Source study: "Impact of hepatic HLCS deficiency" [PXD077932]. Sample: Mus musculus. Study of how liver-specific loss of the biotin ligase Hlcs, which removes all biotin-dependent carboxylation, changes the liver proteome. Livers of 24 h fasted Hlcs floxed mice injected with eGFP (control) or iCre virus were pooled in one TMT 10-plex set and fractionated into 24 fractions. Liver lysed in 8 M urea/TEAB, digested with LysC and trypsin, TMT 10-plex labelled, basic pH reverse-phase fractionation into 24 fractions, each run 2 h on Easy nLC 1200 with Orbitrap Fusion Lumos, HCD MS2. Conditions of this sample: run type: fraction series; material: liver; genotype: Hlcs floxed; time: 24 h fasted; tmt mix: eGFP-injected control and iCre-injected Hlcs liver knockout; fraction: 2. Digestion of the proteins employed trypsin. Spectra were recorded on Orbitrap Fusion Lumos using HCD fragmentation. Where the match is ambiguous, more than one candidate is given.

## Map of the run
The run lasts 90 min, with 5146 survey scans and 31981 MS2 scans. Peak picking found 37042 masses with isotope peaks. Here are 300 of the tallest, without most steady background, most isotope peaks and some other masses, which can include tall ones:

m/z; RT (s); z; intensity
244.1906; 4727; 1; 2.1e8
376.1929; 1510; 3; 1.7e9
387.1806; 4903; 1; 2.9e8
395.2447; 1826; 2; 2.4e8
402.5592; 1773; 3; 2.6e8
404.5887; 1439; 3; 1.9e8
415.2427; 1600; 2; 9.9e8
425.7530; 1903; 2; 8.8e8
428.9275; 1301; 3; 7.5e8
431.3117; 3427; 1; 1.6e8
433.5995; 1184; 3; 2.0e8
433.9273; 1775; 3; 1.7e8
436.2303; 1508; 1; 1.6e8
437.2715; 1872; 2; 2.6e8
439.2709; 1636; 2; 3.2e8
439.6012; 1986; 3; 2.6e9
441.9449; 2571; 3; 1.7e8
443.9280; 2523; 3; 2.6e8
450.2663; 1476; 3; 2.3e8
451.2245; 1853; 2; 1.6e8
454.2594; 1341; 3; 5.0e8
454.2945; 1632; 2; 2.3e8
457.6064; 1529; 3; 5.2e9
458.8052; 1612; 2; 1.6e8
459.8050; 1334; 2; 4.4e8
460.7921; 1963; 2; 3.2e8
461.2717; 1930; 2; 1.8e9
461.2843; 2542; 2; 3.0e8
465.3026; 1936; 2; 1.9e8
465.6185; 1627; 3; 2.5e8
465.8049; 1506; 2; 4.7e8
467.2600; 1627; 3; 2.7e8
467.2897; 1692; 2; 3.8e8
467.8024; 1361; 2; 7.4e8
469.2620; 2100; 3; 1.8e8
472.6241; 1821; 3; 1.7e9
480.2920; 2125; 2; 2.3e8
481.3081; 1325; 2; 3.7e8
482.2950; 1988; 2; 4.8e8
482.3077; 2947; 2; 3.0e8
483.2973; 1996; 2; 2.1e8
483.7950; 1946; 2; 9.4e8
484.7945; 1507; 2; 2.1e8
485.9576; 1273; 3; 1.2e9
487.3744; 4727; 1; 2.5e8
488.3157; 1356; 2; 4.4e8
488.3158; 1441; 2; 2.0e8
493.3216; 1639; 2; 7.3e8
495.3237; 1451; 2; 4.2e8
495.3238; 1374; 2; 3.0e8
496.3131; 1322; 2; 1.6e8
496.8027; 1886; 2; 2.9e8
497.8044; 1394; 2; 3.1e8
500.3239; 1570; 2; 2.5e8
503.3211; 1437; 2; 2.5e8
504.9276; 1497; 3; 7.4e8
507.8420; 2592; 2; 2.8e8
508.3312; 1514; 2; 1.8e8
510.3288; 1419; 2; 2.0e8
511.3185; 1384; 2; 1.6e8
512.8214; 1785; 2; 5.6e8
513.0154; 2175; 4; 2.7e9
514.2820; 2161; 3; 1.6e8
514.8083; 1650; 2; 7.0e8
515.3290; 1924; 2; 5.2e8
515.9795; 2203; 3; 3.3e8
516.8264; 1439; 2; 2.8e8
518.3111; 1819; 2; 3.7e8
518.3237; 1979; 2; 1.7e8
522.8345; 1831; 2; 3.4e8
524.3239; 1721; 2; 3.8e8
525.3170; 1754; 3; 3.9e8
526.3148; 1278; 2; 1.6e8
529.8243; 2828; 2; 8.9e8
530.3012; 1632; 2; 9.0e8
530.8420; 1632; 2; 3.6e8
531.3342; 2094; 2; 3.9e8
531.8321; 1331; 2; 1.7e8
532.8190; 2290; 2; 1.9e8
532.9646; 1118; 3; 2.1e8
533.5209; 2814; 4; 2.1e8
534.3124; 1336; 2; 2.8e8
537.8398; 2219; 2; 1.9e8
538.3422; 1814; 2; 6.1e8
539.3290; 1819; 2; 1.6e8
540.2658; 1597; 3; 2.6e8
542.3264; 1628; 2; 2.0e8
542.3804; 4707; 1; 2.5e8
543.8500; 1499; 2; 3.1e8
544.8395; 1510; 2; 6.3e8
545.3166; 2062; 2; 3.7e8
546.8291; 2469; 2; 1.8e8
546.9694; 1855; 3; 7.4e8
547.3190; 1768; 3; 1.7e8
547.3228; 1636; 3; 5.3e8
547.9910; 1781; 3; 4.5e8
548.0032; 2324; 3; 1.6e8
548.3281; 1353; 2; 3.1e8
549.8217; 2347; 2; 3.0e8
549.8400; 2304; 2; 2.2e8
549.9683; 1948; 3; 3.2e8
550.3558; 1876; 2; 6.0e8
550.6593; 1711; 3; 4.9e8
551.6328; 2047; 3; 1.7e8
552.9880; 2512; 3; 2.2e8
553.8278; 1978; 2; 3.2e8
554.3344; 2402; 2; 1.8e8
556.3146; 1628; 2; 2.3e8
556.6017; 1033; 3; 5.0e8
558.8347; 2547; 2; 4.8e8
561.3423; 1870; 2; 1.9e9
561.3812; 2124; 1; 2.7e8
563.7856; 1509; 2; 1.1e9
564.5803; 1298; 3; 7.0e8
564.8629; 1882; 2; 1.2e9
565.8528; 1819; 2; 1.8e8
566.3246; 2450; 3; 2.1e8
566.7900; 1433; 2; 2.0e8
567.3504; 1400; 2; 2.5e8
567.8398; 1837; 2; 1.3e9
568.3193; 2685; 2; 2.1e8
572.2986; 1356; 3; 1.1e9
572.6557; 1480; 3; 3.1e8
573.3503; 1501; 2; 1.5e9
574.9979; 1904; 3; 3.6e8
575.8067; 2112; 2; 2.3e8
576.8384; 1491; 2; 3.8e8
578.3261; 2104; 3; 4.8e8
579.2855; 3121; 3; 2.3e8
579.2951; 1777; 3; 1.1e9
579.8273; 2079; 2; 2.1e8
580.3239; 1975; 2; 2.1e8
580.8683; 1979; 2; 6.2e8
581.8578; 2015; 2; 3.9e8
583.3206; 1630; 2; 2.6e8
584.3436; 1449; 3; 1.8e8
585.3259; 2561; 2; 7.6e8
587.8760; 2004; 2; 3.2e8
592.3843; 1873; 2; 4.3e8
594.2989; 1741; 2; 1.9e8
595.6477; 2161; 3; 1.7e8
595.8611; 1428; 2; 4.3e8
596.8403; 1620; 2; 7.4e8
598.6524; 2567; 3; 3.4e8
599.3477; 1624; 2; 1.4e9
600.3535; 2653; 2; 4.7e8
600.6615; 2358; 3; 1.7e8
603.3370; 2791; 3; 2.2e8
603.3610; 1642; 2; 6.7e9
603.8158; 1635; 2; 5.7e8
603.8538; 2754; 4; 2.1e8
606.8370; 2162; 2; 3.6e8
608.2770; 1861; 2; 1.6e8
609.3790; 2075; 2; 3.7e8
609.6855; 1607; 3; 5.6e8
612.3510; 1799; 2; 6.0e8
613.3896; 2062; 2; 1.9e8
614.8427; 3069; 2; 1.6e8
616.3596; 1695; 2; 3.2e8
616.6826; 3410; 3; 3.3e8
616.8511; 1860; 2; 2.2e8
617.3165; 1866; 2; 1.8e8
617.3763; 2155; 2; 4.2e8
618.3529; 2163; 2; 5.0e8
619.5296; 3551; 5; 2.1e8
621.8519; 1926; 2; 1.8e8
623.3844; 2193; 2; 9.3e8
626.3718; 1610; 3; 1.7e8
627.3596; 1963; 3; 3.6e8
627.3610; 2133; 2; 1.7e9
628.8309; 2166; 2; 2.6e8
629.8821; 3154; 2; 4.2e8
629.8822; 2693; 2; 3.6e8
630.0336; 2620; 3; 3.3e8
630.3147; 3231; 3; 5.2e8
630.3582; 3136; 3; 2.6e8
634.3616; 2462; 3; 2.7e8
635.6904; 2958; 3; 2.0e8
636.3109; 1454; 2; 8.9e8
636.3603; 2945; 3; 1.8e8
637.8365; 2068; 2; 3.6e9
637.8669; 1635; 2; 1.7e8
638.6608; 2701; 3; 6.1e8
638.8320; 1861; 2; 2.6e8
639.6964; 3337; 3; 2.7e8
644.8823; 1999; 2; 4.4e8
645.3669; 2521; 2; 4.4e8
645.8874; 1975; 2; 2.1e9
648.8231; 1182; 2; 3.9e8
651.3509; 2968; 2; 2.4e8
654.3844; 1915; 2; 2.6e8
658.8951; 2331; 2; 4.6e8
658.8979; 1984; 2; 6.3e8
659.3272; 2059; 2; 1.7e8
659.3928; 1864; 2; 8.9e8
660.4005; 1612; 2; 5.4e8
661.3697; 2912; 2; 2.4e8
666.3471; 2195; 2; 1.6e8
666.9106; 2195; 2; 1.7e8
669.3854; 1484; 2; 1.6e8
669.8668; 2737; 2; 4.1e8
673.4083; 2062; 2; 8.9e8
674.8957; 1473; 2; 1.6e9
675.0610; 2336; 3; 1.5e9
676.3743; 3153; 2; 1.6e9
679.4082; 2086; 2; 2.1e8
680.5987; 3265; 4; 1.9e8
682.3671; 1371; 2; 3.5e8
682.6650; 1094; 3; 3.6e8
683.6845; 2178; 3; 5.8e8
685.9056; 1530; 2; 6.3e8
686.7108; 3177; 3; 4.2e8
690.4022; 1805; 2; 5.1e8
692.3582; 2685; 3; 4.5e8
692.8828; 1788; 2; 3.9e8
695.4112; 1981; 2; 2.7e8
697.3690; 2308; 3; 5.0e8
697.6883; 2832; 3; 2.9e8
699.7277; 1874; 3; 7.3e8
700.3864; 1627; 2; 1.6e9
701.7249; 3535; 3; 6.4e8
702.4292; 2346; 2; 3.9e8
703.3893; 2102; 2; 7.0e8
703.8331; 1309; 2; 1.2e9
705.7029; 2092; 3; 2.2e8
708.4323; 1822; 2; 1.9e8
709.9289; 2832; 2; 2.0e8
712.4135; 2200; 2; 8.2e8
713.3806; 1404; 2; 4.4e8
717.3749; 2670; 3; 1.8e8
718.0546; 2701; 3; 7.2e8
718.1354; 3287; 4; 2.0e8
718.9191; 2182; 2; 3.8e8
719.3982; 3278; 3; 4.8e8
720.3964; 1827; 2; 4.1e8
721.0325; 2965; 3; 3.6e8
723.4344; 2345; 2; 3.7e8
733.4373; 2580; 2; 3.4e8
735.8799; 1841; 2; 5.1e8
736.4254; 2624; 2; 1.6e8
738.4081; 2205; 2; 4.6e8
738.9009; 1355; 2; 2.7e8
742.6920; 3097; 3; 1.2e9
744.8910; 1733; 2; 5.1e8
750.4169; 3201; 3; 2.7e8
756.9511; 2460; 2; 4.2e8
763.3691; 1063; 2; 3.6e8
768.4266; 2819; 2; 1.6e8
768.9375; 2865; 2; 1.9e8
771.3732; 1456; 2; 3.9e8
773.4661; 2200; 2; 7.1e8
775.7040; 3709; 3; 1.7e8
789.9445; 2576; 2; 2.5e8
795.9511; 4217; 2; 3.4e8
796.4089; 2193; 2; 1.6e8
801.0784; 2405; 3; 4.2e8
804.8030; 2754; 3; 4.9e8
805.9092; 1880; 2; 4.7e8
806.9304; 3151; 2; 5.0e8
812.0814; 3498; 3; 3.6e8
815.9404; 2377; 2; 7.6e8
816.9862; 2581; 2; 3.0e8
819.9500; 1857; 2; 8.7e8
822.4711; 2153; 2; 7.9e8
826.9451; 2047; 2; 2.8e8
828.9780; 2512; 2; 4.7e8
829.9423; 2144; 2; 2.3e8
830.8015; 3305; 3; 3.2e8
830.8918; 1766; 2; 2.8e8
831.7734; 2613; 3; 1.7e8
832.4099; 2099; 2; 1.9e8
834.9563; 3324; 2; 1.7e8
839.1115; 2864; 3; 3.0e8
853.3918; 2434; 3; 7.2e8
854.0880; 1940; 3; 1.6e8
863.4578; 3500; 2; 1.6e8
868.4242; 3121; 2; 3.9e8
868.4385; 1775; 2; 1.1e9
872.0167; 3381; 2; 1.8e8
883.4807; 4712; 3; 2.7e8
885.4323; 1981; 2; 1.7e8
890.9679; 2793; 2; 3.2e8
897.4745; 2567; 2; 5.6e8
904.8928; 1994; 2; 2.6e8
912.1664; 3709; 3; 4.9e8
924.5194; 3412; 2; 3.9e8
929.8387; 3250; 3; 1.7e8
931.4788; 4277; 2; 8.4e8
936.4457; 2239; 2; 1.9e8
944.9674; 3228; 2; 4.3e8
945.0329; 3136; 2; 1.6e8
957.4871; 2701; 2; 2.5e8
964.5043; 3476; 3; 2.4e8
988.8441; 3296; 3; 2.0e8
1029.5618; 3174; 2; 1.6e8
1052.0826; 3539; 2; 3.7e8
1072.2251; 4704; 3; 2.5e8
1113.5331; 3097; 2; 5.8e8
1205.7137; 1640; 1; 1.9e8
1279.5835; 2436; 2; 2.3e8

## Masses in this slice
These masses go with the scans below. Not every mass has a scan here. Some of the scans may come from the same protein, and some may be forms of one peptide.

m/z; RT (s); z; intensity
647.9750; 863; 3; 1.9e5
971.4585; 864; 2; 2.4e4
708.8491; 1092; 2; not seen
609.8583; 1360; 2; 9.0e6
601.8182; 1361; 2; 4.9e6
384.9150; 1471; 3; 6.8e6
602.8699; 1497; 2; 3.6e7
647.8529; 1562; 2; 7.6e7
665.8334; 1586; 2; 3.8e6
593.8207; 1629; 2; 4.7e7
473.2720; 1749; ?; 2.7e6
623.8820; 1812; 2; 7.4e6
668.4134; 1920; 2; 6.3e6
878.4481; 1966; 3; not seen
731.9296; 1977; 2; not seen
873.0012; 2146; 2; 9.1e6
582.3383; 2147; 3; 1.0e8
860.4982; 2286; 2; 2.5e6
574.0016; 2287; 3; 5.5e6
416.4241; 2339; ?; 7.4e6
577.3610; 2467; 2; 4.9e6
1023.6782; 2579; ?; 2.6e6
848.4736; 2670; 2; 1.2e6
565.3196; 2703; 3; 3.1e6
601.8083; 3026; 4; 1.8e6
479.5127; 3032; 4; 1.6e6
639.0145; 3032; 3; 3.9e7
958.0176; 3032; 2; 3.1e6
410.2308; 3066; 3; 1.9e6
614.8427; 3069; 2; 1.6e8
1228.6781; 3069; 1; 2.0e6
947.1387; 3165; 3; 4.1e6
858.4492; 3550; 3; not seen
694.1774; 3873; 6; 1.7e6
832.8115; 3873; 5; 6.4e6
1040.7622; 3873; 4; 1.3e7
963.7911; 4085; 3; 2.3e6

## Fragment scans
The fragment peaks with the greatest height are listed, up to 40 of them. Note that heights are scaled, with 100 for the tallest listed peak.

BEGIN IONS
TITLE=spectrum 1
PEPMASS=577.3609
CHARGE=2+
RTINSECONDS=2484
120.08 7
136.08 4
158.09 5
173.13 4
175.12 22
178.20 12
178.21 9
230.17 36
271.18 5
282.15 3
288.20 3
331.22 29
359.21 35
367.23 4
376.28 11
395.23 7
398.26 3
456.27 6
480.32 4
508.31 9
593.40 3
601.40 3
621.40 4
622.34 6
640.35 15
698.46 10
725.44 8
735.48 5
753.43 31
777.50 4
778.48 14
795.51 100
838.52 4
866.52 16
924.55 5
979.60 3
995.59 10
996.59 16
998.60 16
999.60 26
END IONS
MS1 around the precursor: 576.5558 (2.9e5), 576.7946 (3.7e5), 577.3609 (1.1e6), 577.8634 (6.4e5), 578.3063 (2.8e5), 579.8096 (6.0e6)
Peak identities: 175.12 y1; 288.20 y2; 601.40 y5; 698.46 y6; 795.51 y7; 398.26 y7++; 359.21 b1; 456.27 b2; 640.35 b4; 753.43 b5; 866.52 b6; 979.60 b7; 158.09 y1-NH3; 271.18 y2-NH3; 777.50 y7-H2O; 778.48 y7-NH3; 622.34 b4-H2O; 331.22 a1; 725.44 a5; 838.52 a6; 282.15 int PPS; 395.23 int PPSL; 508.31 int PPSLL; 621.40 int PPSLLL; 230.17 cleaved tag
Candidates: {"[+229.1629]-EPPSLLLR": "confident, 99%"}
Protein: C-type lectin domain family 4 member F (Clec4f, P70194)

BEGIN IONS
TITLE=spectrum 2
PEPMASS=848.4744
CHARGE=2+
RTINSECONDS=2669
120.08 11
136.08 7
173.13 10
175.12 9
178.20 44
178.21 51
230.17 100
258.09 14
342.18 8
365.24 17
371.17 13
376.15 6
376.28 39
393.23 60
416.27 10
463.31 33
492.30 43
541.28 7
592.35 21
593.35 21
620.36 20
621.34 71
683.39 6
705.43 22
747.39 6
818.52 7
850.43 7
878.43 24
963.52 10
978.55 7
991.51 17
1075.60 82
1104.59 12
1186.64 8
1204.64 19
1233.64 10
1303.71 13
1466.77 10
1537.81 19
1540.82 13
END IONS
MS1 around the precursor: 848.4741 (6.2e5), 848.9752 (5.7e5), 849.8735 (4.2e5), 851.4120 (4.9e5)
Peak identities: 376.28 y1; 463.31 y2; 592.35 y3; 705.43 y4; 818.52 y5; 978.55 y6; 1075.60 y7; 1204.64 y8; 1303.71 y9; 393.23 b1; 492.30 b2; 621.34 b3; 878.43 b5; 991.51 b6; 1104.59 b7; 1233.64 b8; 1186.64 y8-H2O; 365.24 a1; 593.35 a3; 850.43 a5; 963.52 a6; 258.09 int PC[+57.0215]; 371.17 int PC[+57.0215]I; 136.08 Y immonium; 230.17 cleaved tag
Candidates: {"[+229.1629]-YVEPC[+57.0215]IIESK[+229.1629]": "confident, 99%"}
Protein: Delta-1-pyrroline-5-carboxylate dehydrogenase, mitochondrial (Aldh4a1, Q8CHT0)

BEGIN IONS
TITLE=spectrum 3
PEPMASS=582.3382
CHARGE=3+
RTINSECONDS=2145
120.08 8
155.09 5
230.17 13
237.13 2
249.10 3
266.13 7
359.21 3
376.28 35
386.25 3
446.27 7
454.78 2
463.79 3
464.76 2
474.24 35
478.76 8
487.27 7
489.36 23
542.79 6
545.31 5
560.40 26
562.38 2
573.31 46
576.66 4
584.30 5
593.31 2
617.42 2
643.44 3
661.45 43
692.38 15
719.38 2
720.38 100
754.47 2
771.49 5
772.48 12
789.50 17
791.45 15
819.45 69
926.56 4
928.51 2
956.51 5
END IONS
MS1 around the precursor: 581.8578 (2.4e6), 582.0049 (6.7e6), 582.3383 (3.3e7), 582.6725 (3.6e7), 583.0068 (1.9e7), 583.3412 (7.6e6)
Peak identities: 376.28 y1; 489.36 y2; 560.40 y3; 661.45 y4; 789.50 y5; 926.56 y6; 463.79 y6++; 359.21 b1; 474.24 b2; 573.31 b3; 720.38 b4; 819.45 b5; 956.51 b6; 478.76 b6++; 542.79 b7++; 593.31 b8++; 643.44 y4-H2O; 771.49 y5-H2O; 772.48 y5-NH3; 386.25 y5-H2O++; 454.78 y6-H2O++; 584.30 b8-H2O++; 545.31 a3; 692.38 a4; 791.45 a5; 928.51 a6; 576.66 prec-NH3+++; 237.13 int VH; 266.13 int HQ; 120.08 F immonium; 230.17 cleaved tag
Candidates: {"[+229.1629]-EDVFVHQTAIK[+229.1629]": "confident, 99%"}
Protein: Y-box-binding protein 1 (Ybx1, P62960) (or a close relative)

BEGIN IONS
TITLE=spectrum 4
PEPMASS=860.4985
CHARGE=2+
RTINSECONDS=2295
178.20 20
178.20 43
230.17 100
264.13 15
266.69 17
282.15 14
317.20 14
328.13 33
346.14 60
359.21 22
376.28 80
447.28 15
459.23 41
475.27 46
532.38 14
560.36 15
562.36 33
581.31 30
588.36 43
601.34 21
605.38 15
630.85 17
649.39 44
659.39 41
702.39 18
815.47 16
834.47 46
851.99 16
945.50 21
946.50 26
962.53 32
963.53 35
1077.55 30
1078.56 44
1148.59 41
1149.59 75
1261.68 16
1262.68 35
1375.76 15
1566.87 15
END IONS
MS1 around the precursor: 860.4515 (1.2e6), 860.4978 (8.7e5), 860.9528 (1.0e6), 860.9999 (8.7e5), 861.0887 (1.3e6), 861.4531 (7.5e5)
Peak identities: 376.28 y1; 605.38 y3; 359.21 b1; 601.34 b3; 702.39 b4; 815.47 b5; 588.36 y3-NH3; 230.17 cleaved tag
Candidates: {"[+229.1629]-ELETLTAQTQK[+229.1629]": "confident, 99%"}
Protein: C-type lectin domain family 4 member F (Clec4f, P70194)

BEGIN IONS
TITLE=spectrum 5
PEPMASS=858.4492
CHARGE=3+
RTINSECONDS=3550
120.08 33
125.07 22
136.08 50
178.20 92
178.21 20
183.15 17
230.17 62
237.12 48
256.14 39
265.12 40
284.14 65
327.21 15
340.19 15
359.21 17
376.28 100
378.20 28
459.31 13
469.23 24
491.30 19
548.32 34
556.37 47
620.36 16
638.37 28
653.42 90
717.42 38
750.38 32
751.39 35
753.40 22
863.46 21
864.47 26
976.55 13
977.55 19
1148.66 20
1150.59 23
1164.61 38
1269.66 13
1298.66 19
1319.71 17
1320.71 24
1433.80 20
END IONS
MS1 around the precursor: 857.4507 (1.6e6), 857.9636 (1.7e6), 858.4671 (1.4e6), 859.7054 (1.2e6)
Peak identities: 376.28 y1; 620.36 y3; 717.42 y4; 359.21 y4++; 265.12 b2; 378.20 b3; 459.31 y2-CH4SO; 556.37 y3-CH4SO; 653.42 y4-CH4SO; 327.21 y4-CH4SO++; 1298.66 b12-H2O; 237.12 a2; 340.19 int PLE; 469.23 int PLEE; 136.08 Y immonium; 230.17 cleaved tag
Candidates: {"TYLVSGQPLEEVITYYPPM[+15.9949]K[+229.1629]": "leaning, 75%", "something unlisted": "doubtful, 25%"}
Protein: Prostaglandin E synthase 2 (Ptges2, Q8BWM0), if the peptide is right

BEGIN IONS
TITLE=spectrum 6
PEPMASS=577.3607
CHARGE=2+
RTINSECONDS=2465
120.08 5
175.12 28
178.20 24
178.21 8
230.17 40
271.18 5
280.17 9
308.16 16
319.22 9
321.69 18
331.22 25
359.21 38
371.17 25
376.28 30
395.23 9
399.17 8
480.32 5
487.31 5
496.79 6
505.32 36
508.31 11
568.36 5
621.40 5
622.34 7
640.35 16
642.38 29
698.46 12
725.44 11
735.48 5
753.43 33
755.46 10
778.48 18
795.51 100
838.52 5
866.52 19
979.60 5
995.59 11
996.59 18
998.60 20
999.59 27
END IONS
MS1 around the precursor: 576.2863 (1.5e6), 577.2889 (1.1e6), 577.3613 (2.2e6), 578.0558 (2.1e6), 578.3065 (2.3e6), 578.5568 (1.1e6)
The same precursor as scan 1 and at about the same time. Shared peaks include that scan's b1, b4, b5, b6, b7, y1, y6 and y7.
Peak identities: 175.12 y1; 698.46 y6; 795.51 y7; 359.21 b1; 640.35 b4; 753.43 b5; 866.52 b6; 979.60 b7; 271.18 y2-NH3; 778.48 y7-NH3; 622.34 b4-H2O; 331.22 a1; 725.44 a5; 838.52 a6; 568.36 prec-H2O++; 395.23 int PPSL; 508.31 int PPSLL; 621.40 int PPSLLL; 230.17 cleaved tag
Candidates: {"[+229.1629]-EPPSLLLR": "confident, 99%"}
Protein: C-type lectin domain family 4 member F (Clec4f, P70194)

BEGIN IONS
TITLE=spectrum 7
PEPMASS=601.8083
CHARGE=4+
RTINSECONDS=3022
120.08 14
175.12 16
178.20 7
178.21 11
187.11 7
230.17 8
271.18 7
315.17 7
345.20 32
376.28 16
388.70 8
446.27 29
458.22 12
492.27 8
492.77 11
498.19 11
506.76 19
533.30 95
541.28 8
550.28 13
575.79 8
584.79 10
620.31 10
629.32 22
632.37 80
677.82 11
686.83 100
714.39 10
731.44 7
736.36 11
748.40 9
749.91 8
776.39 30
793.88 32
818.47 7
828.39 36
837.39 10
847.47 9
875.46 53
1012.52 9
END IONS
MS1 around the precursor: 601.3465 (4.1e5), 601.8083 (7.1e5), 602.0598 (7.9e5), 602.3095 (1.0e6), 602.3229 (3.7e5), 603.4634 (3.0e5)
Peak identities: 175.12 y1; 446.27 y4; 533.30 y5; 632.37 y6; 731.44 y7; 818.47 y8; 345.20 b1; 492.27 b2; 629.32 b3; 315.17 b3++; 776.39 b4; 388.70 b4++; 875.46 b5; 1012.52 b6; 506.76 b6++; 550.28 b7++; 686.83 b10++; 458.22 b10+++; 736.36 b11++; 793.88 b12++; 837.39 b13++; 271.18 y2-NH3; 541.28 b7-H2O++; 584.79 b8-H2O++; 620.31 b9-H2O++; 677.82 b10-H2O++; 828.39 b13-H2O++; 748.40 a4; 847.47 a5; 187.11 int SV; 120.08 F immonium; 230.17 cleaved tag
Candidates: {"[+229.1629]-N[+0.9840]FHFVHSSADVDSVVSGTLR": "confident, 99%"}
Protein: Delta-1-pyrroline-5-carboxylate dehydrogenase, mitochondrial (Aldh4a1, Q8CHT0)

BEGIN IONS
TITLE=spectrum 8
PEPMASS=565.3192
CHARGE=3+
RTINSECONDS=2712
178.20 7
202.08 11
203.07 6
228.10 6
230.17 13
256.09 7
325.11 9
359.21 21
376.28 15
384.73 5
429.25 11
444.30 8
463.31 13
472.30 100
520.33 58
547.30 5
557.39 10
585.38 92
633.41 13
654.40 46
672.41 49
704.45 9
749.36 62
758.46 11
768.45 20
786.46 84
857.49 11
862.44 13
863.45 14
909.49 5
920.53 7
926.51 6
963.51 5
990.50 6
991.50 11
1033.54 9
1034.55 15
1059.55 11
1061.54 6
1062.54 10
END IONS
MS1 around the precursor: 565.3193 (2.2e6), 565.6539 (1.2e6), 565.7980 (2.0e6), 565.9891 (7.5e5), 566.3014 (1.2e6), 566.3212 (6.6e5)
Peak identities: 376.28 y1; 463.31 y2; 520.33 y3; 633.41 y4; 704.45 y5; 547.30 b4; 749.36 b6; 862.44 b7; 990.50 b8; 1061.54 b9; 1033.54 a9; 230.17 cleaved tag; 863.45 b7 M+1
Candidates: {"RNLYSDLQALGSK[+229.1629]": "confident, 99%"}
Protein: All-trans-retinol 13,14-reductase (Retsat, Q64FW2)

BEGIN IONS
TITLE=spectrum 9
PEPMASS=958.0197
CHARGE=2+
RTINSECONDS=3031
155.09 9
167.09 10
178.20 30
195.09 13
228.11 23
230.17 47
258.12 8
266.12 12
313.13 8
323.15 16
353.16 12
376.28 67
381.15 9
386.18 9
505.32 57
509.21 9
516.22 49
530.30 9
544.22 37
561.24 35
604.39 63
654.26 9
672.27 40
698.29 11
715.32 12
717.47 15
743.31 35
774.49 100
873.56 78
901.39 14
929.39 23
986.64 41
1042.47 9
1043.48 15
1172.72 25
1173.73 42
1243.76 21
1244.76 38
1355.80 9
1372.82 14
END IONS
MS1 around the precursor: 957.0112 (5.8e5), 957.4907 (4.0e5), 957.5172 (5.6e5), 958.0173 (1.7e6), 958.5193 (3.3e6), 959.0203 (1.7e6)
Peak identities: 376.28 y1; 505.32 y2; 604.39 y3; 717.47 y4; 774.49 y5; 873.56 y6; 986.64 y7; 1172.72 y8; 1243.76 y9; 544.22 b5; 672.27 b6; 743.31 b7; 929.39 b8; 1042.47 b9; 654.26 b6-H2O; 516.22 a5; 715.32 a7; 901.39 a8; 167.09 int GH-CO; 195.09 int GH; 258.12 int AW; 266.12 int HQ; 323.15 int GHQ; 381.15 int GEGH; 386.18 int QAW; 230.17 cleaved tag
Candidates: {"YGEGHQAWIVGIVEK[+229.1629]": "confident, 99%"}
Protein: Selenide, water dikinase 2 (Sephs2, P97364)

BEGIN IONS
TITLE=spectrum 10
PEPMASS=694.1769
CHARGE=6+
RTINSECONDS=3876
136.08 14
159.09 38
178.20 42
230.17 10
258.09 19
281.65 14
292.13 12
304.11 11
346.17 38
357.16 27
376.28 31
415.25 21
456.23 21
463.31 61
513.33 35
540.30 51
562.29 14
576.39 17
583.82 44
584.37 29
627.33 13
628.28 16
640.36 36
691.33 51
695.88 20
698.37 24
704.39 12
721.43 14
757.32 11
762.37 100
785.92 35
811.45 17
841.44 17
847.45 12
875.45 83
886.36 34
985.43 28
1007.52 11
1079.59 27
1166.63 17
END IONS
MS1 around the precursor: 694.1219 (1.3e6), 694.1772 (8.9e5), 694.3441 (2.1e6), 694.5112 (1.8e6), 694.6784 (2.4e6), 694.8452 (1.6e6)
Peak identities: 376.28 y1; 513.33 y2; 584.37 y3; 721.43 y4; 1079.59 y7; 540.30 y7++; 1166.63 y8; 583.82 y8++; 640.36 y9++; 704.39 y10++; 785.92 y11++; 1007.52 y15++; 415.25 b2; 562.29 b3; 691.33 b4; 762.37 b5; 875.45 b6; 695.88 y10-NH3++; 841.44 y12-NH3++; 627.33 b4-CH4SO; 698.37 b5-CH4SO; 811.45 b6-CH4SO; 847.45 a6; 258.09 int PC[+57.0215]; 292.13 int QY; 304.11 int TSD; 357.16 int PC[+57.0215]V; 456.23 int PC[+57.0215]VV; 628.28 int PC[+57.0215]VVGD; 136.08 Y immonium; 159.09 W immonium; 230.17 cleaved tag
Candidates: {"[+229.1629]-GQM[+15.9949]EAIPC[+57.0215]VVGDEEVWTSDIQYQLSPFNHAHK[+229.1629]": "fairly confident, 90%"}
Protein: Delta-1-pyrroline-5-carboxylate dehydrogenase, mitochondrial (Aldh4a1, Q8CHT0)

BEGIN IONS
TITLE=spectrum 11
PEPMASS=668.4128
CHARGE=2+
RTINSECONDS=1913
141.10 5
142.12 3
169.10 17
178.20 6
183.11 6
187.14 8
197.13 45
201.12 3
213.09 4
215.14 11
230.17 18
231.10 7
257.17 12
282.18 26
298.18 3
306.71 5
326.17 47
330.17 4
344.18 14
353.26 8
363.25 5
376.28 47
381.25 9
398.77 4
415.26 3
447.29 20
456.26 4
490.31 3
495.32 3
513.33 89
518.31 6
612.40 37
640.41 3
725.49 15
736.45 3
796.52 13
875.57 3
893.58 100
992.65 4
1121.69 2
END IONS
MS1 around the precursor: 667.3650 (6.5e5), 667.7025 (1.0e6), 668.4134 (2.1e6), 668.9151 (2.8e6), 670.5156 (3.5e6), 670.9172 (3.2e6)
Peak identities: no ion series assigned
Candidates: none found

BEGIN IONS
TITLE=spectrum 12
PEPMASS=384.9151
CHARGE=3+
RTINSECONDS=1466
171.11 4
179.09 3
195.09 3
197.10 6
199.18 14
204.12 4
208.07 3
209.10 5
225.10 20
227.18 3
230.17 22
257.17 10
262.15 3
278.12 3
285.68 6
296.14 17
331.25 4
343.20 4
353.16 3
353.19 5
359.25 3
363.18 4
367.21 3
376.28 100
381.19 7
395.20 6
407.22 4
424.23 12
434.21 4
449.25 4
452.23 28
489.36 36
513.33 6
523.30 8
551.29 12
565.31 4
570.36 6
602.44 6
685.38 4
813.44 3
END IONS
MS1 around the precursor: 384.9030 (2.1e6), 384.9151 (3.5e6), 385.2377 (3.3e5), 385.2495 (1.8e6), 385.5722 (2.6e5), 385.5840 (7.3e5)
Peak identities: 376.28 y1; 489.36 y2; 602.44 y3; 381.19 b4; 452.23 b5; 551.29 b6; 359.25 y1-NH3; 363.18 b4-H2O; 434.21 b5-H2O; 353.19 a4; 424.23 a5; 523.30 a6; 171.11 int AV; 197.10 int SH-CO; 199.18 int LL-CO; 209.10 int HA; 225.10 int SH; 227.18 int LL; 278.12 int SHA-H2O; 296.14 int SHA; 395.20 int VSHA; 230.17 cleaved tag
Candidates: {"GVSHAVLLK[+229.1629]": "confident, 99%"}
Protein: All-trans-retinol 13,14-reductase (Retsat, Q64FW2)

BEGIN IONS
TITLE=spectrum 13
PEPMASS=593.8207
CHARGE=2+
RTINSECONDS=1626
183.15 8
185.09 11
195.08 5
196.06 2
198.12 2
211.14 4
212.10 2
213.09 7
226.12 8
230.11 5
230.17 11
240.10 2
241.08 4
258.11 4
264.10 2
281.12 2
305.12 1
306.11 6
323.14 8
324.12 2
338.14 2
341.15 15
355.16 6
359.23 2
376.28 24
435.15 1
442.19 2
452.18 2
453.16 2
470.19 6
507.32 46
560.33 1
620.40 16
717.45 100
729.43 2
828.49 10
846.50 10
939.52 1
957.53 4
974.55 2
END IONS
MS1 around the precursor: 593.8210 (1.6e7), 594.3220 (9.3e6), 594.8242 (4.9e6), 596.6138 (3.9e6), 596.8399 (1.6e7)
Peak identities: 376.28 y1; 507.32 y2; 620.40 y3; 717.45 y4; 359.23 y4++; 846.50 y5; 974.55 y6; 213.09 b2; 341.15 b3; 470.19 b4; 828.49 y5-H2O; 957.53 y6-NH3; 195.08 b2-H2O; 323.14 b3-H2O; 324.12 b3-NH3; 452.18 b4-H2O; 453.16 b4-NH3; 185.09 a2; 442.19 a4; 183.15 int PI-CO; 198.12 int PQ-CO; 211.14 int PI; 226.12 int PQ; 230.11 int QE-CO; 240.10 int QE-H2O; 258.11 int QE; 355.16 int PQE; 230.17 cleaved tag
Candidates: {"DPQEPIMK[+229.1629]": "confident, 99%"}
Protein: Delta-1-pyrroline-5-carboxylate dehydrogenase, mitochondrial (Aldh4a1, Q8CHT0)

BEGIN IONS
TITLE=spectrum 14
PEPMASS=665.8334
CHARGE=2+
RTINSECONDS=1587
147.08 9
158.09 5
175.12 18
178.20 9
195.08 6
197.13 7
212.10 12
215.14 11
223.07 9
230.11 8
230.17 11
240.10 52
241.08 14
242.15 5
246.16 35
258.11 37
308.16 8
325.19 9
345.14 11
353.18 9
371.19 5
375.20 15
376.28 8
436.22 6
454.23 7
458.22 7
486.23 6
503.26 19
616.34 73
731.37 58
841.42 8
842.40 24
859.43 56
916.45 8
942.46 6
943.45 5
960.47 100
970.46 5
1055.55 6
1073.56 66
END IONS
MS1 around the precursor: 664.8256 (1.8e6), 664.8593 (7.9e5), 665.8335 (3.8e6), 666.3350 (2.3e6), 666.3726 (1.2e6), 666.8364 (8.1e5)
Peak identities: 175.12 y1; 246.16 y2; 375.20 y3; 503.26 y4; 616.34 y5; 731.37 y6; 859.43 y7; 960.47 y8; 1073.56 y9; 258.11 b2; 371.19 b3; 158.09 y1-NH3; 486.23 y4-NH3; 841.42 y7-H2O; 842.40 y7-NH3; 942.46 y8-H2O; 943.45 y8-NH3; 1055.55 y9-H2O; 240.10 b2-H2O; 241.08 b2-NH3; 353.18 b3-H2O; 454.23 b4-H2O; 230.11 a2; 197.13 int LT-H2O; 215.14 int LT; 242.15 int QL; 345.14 int TQD; 458.22 int LTQD
Candidates: {"EQLTQDLQEAR": "confident, 99%"}
Protein: GRIP1-associated protein 1 (Gripap1, Q8VD04)

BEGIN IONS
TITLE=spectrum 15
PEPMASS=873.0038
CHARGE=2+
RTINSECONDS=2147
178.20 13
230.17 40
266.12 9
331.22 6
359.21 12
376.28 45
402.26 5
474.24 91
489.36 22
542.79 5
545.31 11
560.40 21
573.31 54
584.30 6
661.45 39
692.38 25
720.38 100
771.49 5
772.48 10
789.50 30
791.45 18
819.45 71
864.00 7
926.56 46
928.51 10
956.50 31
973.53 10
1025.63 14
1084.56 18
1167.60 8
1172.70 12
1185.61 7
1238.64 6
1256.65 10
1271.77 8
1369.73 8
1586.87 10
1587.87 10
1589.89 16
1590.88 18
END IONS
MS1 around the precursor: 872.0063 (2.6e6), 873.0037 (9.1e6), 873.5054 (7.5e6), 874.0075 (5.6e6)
The same neutral mass as scan 3, in a different charge state and at about the same time. The peaks in common include scan 3's b6, b7++, y1, y2, y3, y4, y5 and y6.
Peak identities: 376.28 y1; 489.36 y2; 560.40 y3; 661.45 y4; 789.50 y5; 926.56 y6; 1025.63 y7; 1172.70 y8; 1271.77 y9; 359.21 b1; 474.24 b2; 573.31 b3; 720.38 b4; 819.45 b5; 956.50 b6; 1084.56 b7; 542.79 b7++; 1185.61 b8; 1256.65 b9; 1369.73 b10; 771.49 y5-H2O; 772.48 y5-NH3; 1167.60 b8-H2O; 584.30 b8-H2O++; 1238.64 b9-H2O; 331.22 a1; 545.31 a3; 692.38 a4; 791.45 a5; 928.51 a6; 864.00 prec-H2O++; 266.12 int HQ; 230.17 cleaved tag
Candidates: {"[+229.1629]-EDVFVHQTAIK[+229.1629]": "confident, 99%"}
Protein: Y-box-binding protein 1 (Ybx1, P62960) (or a close relative)

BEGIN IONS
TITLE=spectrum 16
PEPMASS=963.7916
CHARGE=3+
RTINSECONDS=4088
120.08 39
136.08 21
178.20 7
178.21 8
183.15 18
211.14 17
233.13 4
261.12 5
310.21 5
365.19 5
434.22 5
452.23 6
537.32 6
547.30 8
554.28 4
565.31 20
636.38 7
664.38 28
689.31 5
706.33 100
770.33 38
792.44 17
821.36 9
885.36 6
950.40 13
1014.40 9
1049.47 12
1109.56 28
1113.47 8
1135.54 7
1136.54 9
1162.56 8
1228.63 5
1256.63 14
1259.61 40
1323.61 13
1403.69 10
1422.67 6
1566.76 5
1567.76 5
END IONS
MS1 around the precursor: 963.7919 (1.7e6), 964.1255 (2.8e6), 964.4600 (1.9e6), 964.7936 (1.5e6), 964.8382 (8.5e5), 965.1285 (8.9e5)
Peak identities: 770.33 y6; 885.36 y7; 1014.40 y8; 1113.47 y9; 1323.61 y11; 1049.47 y17++; 365.19 b4; 452.23 b5; 565.31 b6; 664.38 b7; 792.44 b8; 1109.56 b11; 1256.63 b12; 1403.69 b13; 1566.76 b14; 706.33 y6-CH4SO; 821.36 y7-CH4SO; 950.40 y8-CH4SO; 1162.56 y10-CH4SO; 1259.61 y11-CH4SO; 1422.67 y12-CH4SO; 434.22 b5-H2O; 547.30 b6-H2O; 537.32 a6; 636.38 a7; 1228.63 a12; 183.15 int PL-CO; 211.14 int PL; 233.13 int YP-CO; 261.12 int YP; 310.21 int PLV; 554.28 int PLVED; 120.08 F immonium; 136.08 Y immonium; 1567.76 b14 M+1
Candidates: {"HGGLSLVQTTDFFYPLVEDPYMM[+15.9949]GR": "tentative, 50%", "HGGLSLVQTTDFFYPLVEDPYM[+15.9949]MGR": "tentative, 50%"}
Protein: Selenide, water dikinase 2 (Sephs2, P97364)

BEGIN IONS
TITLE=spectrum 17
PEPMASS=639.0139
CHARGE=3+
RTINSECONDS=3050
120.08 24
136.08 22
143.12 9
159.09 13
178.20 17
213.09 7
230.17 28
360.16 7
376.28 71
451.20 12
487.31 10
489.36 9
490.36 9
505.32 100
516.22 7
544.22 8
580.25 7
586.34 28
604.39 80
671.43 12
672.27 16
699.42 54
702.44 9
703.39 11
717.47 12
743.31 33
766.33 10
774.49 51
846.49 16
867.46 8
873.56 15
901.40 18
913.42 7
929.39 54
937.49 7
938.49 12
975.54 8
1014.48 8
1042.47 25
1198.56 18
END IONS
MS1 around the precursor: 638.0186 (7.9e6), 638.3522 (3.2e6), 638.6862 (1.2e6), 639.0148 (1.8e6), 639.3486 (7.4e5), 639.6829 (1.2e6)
Same neutral mass as scan 9, in a different charge state and at about the same time. Shared peaks include that scan's b8, b9, y1, y2, y3, y4, y5 and y6.
Peak identities: 376.28 y1; 505.32 y2; 604.39 y3; 717.47 y4; 774.49 y5; 873.56 y6; 544.22 b5; 672.27 b6; 743.31 b7; 929.39 b8; 1042.47 b9; 1198.56 b11; 487.31 y2-H2O; 516.22 a5; 901.40 a8; 1014.48 a9; 136.08 Y immonium; 159.09 W immonium; 230.17 cleaved tag
Candidates: {"YGEGHQAWIVGIVEK[+229.1629]": "confident, 99%"}
Protein: Selenide, water dikinase 2 (Sephs2, P97364)

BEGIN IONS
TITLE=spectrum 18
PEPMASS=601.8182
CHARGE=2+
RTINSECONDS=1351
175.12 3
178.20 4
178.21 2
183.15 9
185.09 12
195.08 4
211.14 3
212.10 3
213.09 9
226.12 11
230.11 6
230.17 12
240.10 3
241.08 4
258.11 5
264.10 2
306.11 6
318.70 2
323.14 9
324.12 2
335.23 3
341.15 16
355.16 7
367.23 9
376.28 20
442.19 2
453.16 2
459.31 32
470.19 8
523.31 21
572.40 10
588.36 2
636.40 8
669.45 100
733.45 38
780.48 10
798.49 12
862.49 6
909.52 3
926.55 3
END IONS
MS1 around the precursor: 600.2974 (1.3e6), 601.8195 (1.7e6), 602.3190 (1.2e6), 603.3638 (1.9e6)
Compared with scan 13, this peptide measures about 16.00 Da heavier. The peaks in common include that scan's b2, b3, b4 and y1. Shifted by that mass, divided by the ion's charge: scan 13's y2 to 523.31, y3 to 636.40, y4 to 733.45, y4++ to 367.23, y5 to 862.49.
Peak identities: 376.28 y1; 523.31 y2; 636.40 y3; 733.45 y4; 367.23 y4++; 862.49 y5; 213.09 b2; 341.15 b3; 470.19 b4; 459.31 y2-CH4SO; 572.40 y3-CH4SO; 669.45 y4-CH4SO; 335.23 y4-CH4SO++; 798.49 y5-CH4SO; 926.55 y6-CH4SO; 195.08 b2-H2O; 323.14 b3-H2O; 324.12 b3-NH3; 453.16 b4-NH3; 185.09 a2; 442.19 a4; 355.16 int PQE; 230.17 cleaved tag
Candidates: {"DPQEPIM[+15.9949]K[+229.1629]": "confident, 99%"}
Protein: Delta-1-pyrroline-5-carboxylate dehydrogenase, mitochondrial (Aldh4a1, Q8CHT0)

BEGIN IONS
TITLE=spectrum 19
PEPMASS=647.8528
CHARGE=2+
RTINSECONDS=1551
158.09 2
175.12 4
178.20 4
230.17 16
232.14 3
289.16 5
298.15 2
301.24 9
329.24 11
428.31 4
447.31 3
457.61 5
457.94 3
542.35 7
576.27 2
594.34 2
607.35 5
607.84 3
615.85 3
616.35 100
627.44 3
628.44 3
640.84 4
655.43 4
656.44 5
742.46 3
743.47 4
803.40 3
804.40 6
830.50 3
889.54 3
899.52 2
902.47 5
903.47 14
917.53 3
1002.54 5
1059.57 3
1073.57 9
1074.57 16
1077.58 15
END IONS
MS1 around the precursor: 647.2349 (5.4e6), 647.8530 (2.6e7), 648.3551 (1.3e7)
Peak identities: 175.12 y1; 232.14 y2; 329.24 b1; 428.31 b2; 542.35 b3; 655.43 b4; 742.46 b5; 158.09 y1-NH3; 576.27 y6-CH4SO; 803.40 y8-CH4SO; 902.47 y9-CH4SO; 301.24 a1; 627.44 a4; 615.85 prec-CH4SO++; 230.17 cleaved tag
Candidates: {"[+229.1629]-VVNISSSM[+15.9949]GR": "confident, 99%"}
Protein: Retinol dehydrogenase 7 (Rdh7, O88451)

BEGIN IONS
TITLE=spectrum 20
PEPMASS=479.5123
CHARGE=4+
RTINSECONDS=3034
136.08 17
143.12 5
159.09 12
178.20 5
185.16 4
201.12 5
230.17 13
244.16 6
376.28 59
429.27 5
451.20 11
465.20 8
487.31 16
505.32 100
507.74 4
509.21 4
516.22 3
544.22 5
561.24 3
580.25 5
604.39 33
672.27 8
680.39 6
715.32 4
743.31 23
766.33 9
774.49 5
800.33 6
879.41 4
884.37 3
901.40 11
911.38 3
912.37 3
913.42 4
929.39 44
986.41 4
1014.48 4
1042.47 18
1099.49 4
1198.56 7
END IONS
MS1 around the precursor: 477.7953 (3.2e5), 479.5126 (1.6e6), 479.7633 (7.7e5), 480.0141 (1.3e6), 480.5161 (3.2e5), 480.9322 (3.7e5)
The same neutral mass as scan 17, in a different charge state and at about the same time. Recurring here: scan 17's b7, b8, b9, b11, y1, y2, y3 and y5.
Peak identities: 376.28 y1; 505.32 y2; 604.39 y3; 774.49 y5; 544.22 b5; 672.27 b6; 743.31 b7; 929.39 b8; 465.20 b8++; 1042.47 b9; 1198.56 b11; 487.31 y2-H2O; 244.16 y2-H2O++; 911.38 b8-H2O; 912.37 b8-NH3; 516.22 a5; 715.32 a7; 901.40 a8; 1014.48 a9; 136.08 Y immonium; 159.09 W immonium; 230.17 cleaved tag
Candidates: {"YGEGHQAWIVGIVEK[+229.1629]": "confident, 99%"}
Protein: Selenide, water dikinase 2 (Sephs2, P97364)

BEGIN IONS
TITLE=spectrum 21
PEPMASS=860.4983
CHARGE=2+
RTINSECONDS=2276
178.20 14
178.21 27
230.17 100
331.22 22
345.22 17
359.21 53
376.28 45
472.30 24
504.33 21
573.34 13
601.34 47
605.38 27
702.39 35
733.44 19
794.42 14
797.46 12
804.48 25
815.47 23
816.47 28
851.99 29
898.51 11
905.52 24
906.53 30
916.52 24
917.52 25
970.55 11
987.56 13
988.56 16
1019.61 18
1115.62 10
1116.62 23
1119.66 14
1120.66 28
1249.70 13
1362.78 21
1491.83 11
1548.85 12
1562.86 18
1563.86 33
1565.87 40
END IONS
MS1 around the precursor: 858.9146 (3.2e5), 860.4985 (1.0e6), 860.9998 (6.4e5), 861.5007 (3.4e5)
Same precursor as scan 4 and at about the same time. The peaks in common include that scan's b1, b3, b4, b5, y1 and y3.
Peak identities: 376.28 y1; 504.33 y2; 605.38 y3; 733.44 y4; 804.48 y5; 905.52 y6; 1119.66 y8; 359.21 b1; 472.30 b2; 601.34 b3; 702.39 b4; 815.47 b5; 916.52 b6; 987.56 b7; 1115.62 b8; 797.46 b5-H2O; 898.51 b6-H2O; 331.22 a1; 573.34 a3; 230.17 cleaved tag; 917.52 b6 M+1; 988.56 b7 M+1
Candidates: {"[+229.1629]-ELETLTAQTQK[+229.1629]": "confident, 99%"}
Protein: C-type lectin domain family 4 member F (Clec4f, P70194)

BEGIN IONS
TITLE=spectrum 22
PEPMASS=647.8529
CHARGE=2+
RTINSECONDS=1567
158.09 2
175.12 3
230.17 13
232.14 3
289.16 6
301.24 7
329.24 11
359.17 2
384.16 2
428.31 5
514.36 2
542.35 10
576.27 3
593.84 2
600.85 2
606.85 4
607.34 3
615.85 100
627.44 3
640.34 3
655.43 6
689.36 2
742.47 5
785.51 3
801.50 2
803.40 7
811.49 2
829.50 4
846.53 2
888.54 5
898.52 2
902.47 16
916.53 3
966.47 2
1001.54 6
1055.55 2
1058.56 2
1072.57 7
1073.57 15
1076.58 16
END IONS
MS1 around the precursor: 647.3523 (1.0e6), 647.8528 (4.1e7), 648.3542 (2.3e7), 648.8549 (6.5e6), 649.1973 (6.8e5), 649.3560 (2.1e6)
The same precursor as scan 19 and at about the same time. Recurring here: that scan's b1, b2, b3, b4, b5, y1 and y2.
Peak identities: 175.12 y1; 232.14 y2; 966.47 y9; 329.24 b1; 428.31 b2; 542.35 b3; 655.43 b4; 742.47 b5; 829.50 b6; 916.53 b7; 158.09 y1-NH3; 576.27 y6-CH4SO; 689.36 y7-CH4SO; 803.40 y8-CH4SO; 902.47 y9-CH4SO; 811.49 b6-H2O; 898.52 b7-H2O; 301.24 a1; 514.36 a3; 627.44 a4; 801.50 a6; 888.54 a7; 615.85 prec-CH4SO++; 230.17 cleaved tag
Candidates: {"[+229.1629]-VVNISSSM[+15.9949]GR": "confident, 99%"}
Protein: Retinol dehydrogenase 7 (Rdh7, O88451)

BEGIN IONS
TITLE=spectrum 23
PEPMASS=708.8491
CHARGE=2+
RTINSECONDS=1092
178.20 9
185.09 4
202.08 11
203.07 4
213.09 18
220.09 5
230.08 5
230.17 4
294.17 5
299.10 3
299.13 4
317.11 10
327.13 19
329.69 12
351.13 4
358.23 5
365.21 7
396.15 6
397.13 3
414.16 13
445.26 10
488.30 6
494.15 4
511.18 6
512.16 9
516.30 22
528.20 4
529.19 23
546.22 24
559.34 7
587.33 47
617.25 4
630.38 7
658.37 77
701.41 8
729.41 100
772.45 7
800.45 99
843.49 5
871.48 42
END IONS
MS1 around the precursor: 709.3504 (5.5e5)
Peak identities: 220.09 y2; 546.22 y5; 617.25 y6; 358.23 b2; 445.26 b3; 516.30 b4; 587.33 b5; 658.37 b6; 729.41 b7; 800.45 b8; 871.48 b9; 202.08 y2-H2O; 203.07 y2-NH3; 317.11 y3-NH3; 528.20 y5-H2O; 529.19 y5-NH3; 488.30 a4; 559.34 a5; 630.38 a6; 701.41 a7; 772.45 a8; 843.49 a9; 185.09 int PD-CO; 213.09 int PD; 230.08 int DN; 327.13 int PDN; 414.16 int PDNS; 230.17 cleaved tag
Candidates: {"[+229.1629]-GASAAAAAAPDNSN": "confident, 99%"}
Protein: Selenide, water dikinase 2 (Sephs2, P97364)

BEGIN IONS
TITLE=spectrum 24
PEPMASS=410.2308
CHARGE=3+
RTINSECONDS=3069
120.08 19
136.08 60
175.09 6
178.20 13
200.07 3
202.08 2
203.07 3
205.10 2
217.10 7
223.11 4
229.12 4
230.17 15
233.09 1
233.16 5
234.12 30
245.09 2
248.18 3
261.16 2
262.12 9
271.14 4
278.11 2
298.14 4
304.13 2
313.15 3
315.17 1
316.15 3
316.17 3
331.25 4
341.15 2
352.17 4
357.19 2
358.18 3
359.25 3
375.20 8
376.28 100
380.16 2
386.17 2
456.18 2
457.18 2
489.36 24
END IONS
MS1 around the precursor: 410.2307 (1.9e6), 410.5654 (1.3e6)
Peak identities: 376.28 y1; 489.36 y2; 262.12 b2; 375.20 b3; 359.25 y1-NH3; 245.09 b2-NH3; 357.19 b3-H2O; 358.18 b3-NH3; 234.12 a2; 203.07 int DS; 229.12 int LD; 233.16 int FL-CO; 261.16 int FL; 298.14 int LDS-H2O; 316.15 int LDS; 120.08 F immonium; 136.08 Y immonium; 230.17 cleaved tag
Candidates: {"NFLDSYIK[+229.1629]": "fairly confident, 95%"}
Protein: Retinol dehydrogenase 7 (Rdh7, O88451)

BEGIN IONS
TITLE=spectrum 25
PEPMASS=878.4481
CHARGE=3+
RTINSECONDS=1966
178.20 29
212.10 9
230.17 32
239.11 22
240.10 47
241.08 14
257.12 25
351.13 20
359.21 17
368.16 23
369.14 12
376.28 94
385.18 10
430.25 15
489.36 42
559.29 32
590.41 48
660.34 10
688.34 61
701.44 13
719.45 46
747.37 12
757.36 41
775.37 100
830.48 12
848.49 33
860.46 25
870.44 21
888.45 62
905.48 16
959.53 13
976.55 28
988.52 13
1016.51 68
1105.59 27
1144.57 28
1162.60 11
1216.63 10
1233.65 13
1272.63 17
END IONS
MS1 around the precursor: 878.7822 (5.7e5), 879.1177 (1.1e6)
Peak identities: 376.28 y1; 489.36 y2; 590.41 y3; 719.45 y4; 848.49 y5; 976.55 y6; 1105.59 y7; 1233.65 y8; 359.21 b1; 430.25 b2; 559.29 b3; 688.34 b4; 775.37 b5; 888.45 b6; 1016.51 b7; 1144.57 b8; 1272.63 b9; 701.44 y4-H2O; 830.48 y5-H2O; 959.53 y6-NH3; 1216.63 y8-NH3; 757.36 b5-H2O; 870.44 b6-H2O; 660.34 a4; 747.37 a5; 860.46 a6; 988.52 a7; 257.12 int QQ; 385.18 int QQQ; 230.17 cleaved tag
Candidates: {"[+229.1629]-EAEESLQQQQQEQEETLK[+229.1629]": "confident, 99%"}
Protein: GRIP1-associated protein 1 (Gripap1, Q8VD04)

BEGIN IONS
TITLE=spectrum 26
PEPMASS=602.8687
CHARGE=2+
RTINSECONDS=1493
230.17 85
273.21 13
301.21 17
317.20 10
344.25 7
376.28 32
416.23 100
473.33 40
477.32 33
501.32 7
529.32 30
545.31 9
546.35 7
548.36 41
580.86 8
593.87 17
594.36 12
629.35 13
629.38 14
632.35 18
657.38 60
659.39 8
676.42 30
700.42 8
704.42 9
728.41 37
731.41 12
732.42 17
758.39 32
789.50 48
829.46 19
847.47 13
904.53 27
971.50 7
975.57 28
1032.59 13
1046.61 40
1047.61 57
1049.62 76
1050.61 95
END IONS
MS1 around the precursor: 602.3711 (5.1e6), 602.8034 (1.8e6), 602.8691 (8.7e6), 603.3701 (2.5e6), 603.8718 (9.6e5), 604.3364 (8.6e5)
Peak identities: 376.28 y1; 477.32 y2; 548.36 y3; 676.42 y4; 789.50 y5; 904.53 y6; 301.21 b1; 416.23 b2; 529.32 b3; 657.38 b4; 728.41 b5; 829.46 b6; 659.39 y4-NH3; 273.21 a1; 501.32 a3; 629.38 a4; 700.42 a5; 593.87 prec-H2O++; 594.36 prec-NH3++; 230.17 cleaved tag
Candidates: {"[+229.1629]-ADLQATK[+229.1629]": "confident, 99%"}
Protein: C-type lectin domain family 4 member F (Clec4f, P70194)

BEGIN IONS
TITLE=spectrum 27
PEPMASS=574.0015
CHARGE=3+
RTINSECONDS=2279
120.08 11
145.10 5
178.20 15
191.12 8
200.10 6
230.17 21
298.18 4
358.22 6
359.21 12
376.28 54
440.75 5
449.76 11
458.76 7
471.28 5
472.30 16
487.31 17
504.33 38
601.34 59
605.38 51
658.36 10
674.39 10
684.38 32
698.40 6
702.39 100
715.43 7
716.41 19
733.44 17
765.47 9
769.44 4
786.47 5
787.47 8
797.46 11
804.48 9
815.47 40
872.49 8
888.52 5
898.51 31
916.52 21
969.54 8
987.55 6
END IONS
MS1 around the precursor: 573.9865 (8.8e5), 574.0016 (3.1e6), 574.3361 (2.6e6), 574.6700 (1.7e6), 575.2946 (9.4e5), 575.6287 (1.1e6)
The same neutral mass as scan 4, in a different charge state and at about the same time. The peaks in common include scan 4's b1, b3, b4, b5, y1 and y3.
Peak identities: 376.28 y1; 504.33 y2; 605.38 y3; 733.44 y4; 804.48 y5; 359.21 b1; 472.30 b2; 601.34 b3; 702.39 b4; 815.47 b5; 916.52 b6; 987.55 b7; 487.31 y2-NH3; 715.43 y4-H2O; 716.41 y4-NH3; 358.22 y4-H2O++; 786.47 y5-H2O; 684.38 b4-H2O; 797.46 b5-H2O; 898.51 b6-H2O; 969.54 b7-H2O; 674.39 a4; 787.47 a5; 888.52 a6; 200.10 int AQ; 230.17 cleaved tag
Candidates: {"[+229.1629]-ELETLTAQTQK[+229.1629]": "confident, 99%"}
Protein: C-type lectin domain family 4 member F (Clec4f, P70194)

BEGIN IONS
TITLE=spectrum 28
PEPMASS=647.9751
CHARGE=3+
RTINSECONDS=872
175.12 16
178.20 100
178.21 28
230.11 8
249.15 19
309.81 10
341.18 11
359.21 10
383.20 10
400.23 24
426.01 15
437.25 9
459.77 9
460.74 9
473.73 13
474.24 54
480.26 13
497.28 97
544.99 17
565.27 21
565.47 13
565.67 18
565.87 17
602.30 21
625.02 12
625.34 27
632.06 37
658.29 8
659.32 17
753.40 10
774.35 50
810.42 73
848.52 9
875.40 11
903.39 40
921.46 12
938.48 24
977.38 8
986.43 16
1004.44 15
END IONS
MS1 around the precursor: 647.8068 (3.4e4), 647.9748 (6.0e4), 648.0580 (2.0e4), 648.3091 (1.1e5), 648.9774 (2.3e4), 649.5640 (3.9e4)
Peak identities: 175.12 y1; 400.23 y3; 497.28 y4; 249.15 y4++; 625.34 y5; 753.40 y6; 810.42 y7; 938.48 y8; 359.21 b1; 474.24 b2; 602.30 b3; 659.32 b4; 774.35 b5; 903.39 b6; 1004.44 b7; 383.20 y3-NH3; 480.26 y4-NH3; 921.46 y8-NH3; 986.43 b7-H2O; 875.40 a6; 230.11 int TQ
Candidates: {"[+229.1629]-EN[+0.9840]QGDETQGQQPPQR": "confident, 99%"}
Protein: Y-box-binding protein 1 (Ybx1, P62960)

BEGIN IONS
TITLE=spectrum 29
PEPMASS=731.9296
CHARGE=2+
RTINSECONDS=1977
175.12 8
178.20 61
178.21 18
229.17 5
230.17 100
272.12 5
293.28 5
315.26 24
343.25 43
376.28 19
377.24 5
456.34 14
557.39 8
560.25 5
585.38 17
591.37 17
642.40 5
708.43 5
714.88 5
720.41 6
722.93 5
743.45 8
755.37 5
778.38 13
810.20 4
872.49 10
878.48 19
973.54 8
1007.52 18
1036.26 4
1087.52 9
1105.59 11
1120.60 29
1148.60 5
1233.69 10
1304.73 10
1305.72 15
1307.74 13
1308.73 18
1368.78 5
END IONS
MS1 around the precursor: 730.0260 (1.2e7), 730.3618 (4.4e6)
Peak identities: 376.28 y1; 591.37 y3; 720.41 y4; 878.48 y6; 1007.52 y7; 1120.60 y8; 343.25 b1; 456.34 b2; 585.38 b3; 642.40 b4; 743.45 b5; 872.49 b6; 973.54 b7; 315.26 a1; 557.39 a3; 722.93 prec-H2O++; 230.17 cleaved tag
Candidates: {"[+229.1629]-ILEGTETNK[+229.1629]": "confident, 99%"}
Protein: Small ribosomal subunit protein mS22 (Mrps22, Q9CXW2)

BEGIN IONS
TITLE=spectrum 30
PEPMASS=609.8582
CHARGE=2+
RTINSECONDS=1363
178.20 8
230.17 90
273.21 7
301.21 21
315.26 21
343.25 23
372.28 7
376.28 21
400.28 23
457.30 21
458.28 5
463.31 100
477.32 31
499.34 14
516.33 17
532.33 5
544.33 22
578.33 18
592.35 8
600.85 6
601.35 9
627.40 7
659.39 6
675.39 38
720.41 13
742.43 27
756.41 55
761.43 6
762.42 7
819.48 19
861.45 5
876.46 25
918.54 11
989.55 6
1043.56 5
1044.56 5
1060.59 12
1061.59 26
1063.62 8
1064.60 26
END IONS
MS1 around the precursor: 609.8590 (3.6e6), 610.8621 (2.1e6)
Peak identities: no ion series assigned
Candidates: no confident match

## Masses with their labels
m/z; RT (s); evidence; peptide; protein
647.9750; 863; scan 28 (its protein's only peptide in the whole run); [+229.1629]-EN[+0.9840]QGDETQGQQPPQR; Ybx1 (rests on one peptide)
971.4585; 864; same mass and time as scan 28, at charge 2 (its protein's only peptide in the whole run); [+229.1629]-EN[+0.9840]QGDETQGQQPPQR; Ybx1 (rests on one peptide)
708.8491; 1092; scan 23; [+229.1629]-GASAAAAAAPDNSN; Sephs2
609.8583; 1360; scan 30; unknown; -
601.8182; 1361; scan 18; DPQEPIM[+15.9949]K[+229.1629]; Aldh4a1
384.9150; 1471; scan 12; GVSHAVLLK[+229.1629]; Retsat
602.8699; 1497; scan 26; [+229.1629]-ADLQATK[+229.1629]; Clec4f
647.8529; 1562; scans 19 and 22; [+229.1629]-VVNISSSM[+15.9949]GR; Rdh7
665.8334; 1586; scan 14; EQLTQDLQEAR; Gripap1
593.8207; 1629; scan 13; DPQEPIMK[+229.1629]; Aldh4a1
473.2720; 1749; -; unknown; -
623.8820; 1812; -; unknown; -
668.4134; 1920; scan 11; unknown; -
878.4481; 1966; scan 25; [+229.1629]-EAEESLQQQQQEQEETLK[+229.1629]; Gripap1
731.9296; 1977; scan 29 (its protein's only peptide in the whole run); [+229.1629]-ILEGTETNK[+229.1629]; Mrps22 (rests on one peptide)
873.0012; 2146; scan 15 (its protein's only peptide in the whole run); [+229.1629]-EDVFVHQTAIK[+229.1629]; Ybx1 (or a close relative) (rests on one peptide)
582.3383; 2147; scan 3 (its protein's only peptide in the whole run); [+229.1629]-EDVFVHQTAIK[+229.1629]; Ybx1 (or a close relative) (rests on one peptide)
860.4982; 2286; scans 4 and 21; [+229.1629]-ELETLTAQTQK[+229.1629]; Clec4f
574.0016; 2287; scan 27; [+229.1629]-ELETLTAQTQK[+229.1629]; Clec4f
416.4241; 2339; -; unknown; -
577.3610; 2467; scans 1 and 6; [+229.1629]-EPPSLLLR; Clec4f
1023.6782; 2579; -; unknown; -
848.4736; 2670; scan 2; [+229.1629]-YVEPC[+57.0215]IIESK[+229.1629]; Aldh4a1
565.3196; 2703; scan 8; RNLYSDLQALGSK[+229.1629]; Retsat
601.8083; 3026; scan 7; [+229.1629]-N[+0.9840]FHFVHSSADVDSVVSGTLR; Aldh4a1
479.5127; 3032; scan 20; YGEGHQAWIVGIVEK[+229.1629]; Sephs2
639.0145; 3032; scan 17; YGEGHQAWIVGIVEK[+229.1629]; Sephs2
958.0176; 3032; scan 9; YGEGHQAWIVGIVEK[+229.1629]; Sephs2
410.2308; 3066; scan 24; NFLDSYIK[+229.1629]; Rdh7
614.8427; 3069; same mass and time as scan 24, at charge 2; NFLDSYIK[+229.1629]; Rdh7
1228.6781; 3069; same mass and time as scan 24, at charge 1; NFLDSYIK[+229.1629]; Rdh7
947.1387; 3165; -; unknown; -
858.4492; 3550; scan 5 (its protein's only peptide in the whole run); TYLVSGQPLEEVITYYPPM[+15.9949]K[+229.1629] (uncertain); Ptges2, if the peptide is right (rests on one peptide)
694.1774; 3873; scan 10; [+229.1629]-GQM[+15.9949]EAIPC[+57.0215]VVGDEEVWTSDIQYQLSPFNHAHK[+229.1629]; Aldh4a1
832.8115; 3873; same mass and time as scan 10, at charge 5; [+229.1629]-GQM[+15.9949]EAIPC[+57.0215]VVGDEEVWTSDIQYQLSPFNHAHK[+229.1629]; Aldh4a1
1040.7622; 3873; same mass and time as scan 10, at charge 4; [+229.1629]-GQM[+15.9949]EAIPC[+57.0215]VVGDEEVWTSDIQYQLSPFNHAHK[+229.1629]; Aldh4a1
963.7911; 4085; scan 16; HGGLSLVQTTDFFYPLVEDPYMM[+15.9949]GR (site uncertain); Sephs2

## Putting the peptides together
- Scans 1, 4, 6, 21, 26 and 27: 3 peptides of C-type lectin domain family 4 member F (Clec4f, P70194). These scans cover residues 76-83, 280-290 and 369-375 of its 548 residues.
- Scans 2, 7, 10, 13 and 18: 4 peptides of Delta-1-pyrroline-5-carboxylate dehydrogenase, mitochondrial (Aldh4a1, Q8CHT0). These scans cover residues 58-89, 318-337 and 427-444 of its 562 residues.
- Scans 3, 15 and 28: 2 peptides of Y-box-binding protein 1 (Ybx1, P62960). These scans cover residues 80-90 and 263-277 of its 322 residues. 1 of the peptides could also come from a close relative.
- Scans 8 and 12: 2 peptides of All-trans-retinol 13,14-reductase (Retsat, Q64FW2). These scans cover residues 203-211 and 589-601 of its 609 residues.
- Scans 9, 16, 17, 20 and 23: 3 peptides of Selenide, water dikinase 2 (Sephs2, P97364). These scans cover residues 131-155, 398-412 and 432-445 of its 452 residues.
- Scans 14 and 25: 2 peptides of GRIP1-associated protein 1 (Gripap1, Q8VD04). These scans cover residues 378-388 and 496-513 of its 806 residues.
- Scans 19, 22 and 24: 2 peptides of Retinol dehydrogenase 7 (Rdh7, O88451). These scans cover residues 158-167 and 240-247 of its 316 residues.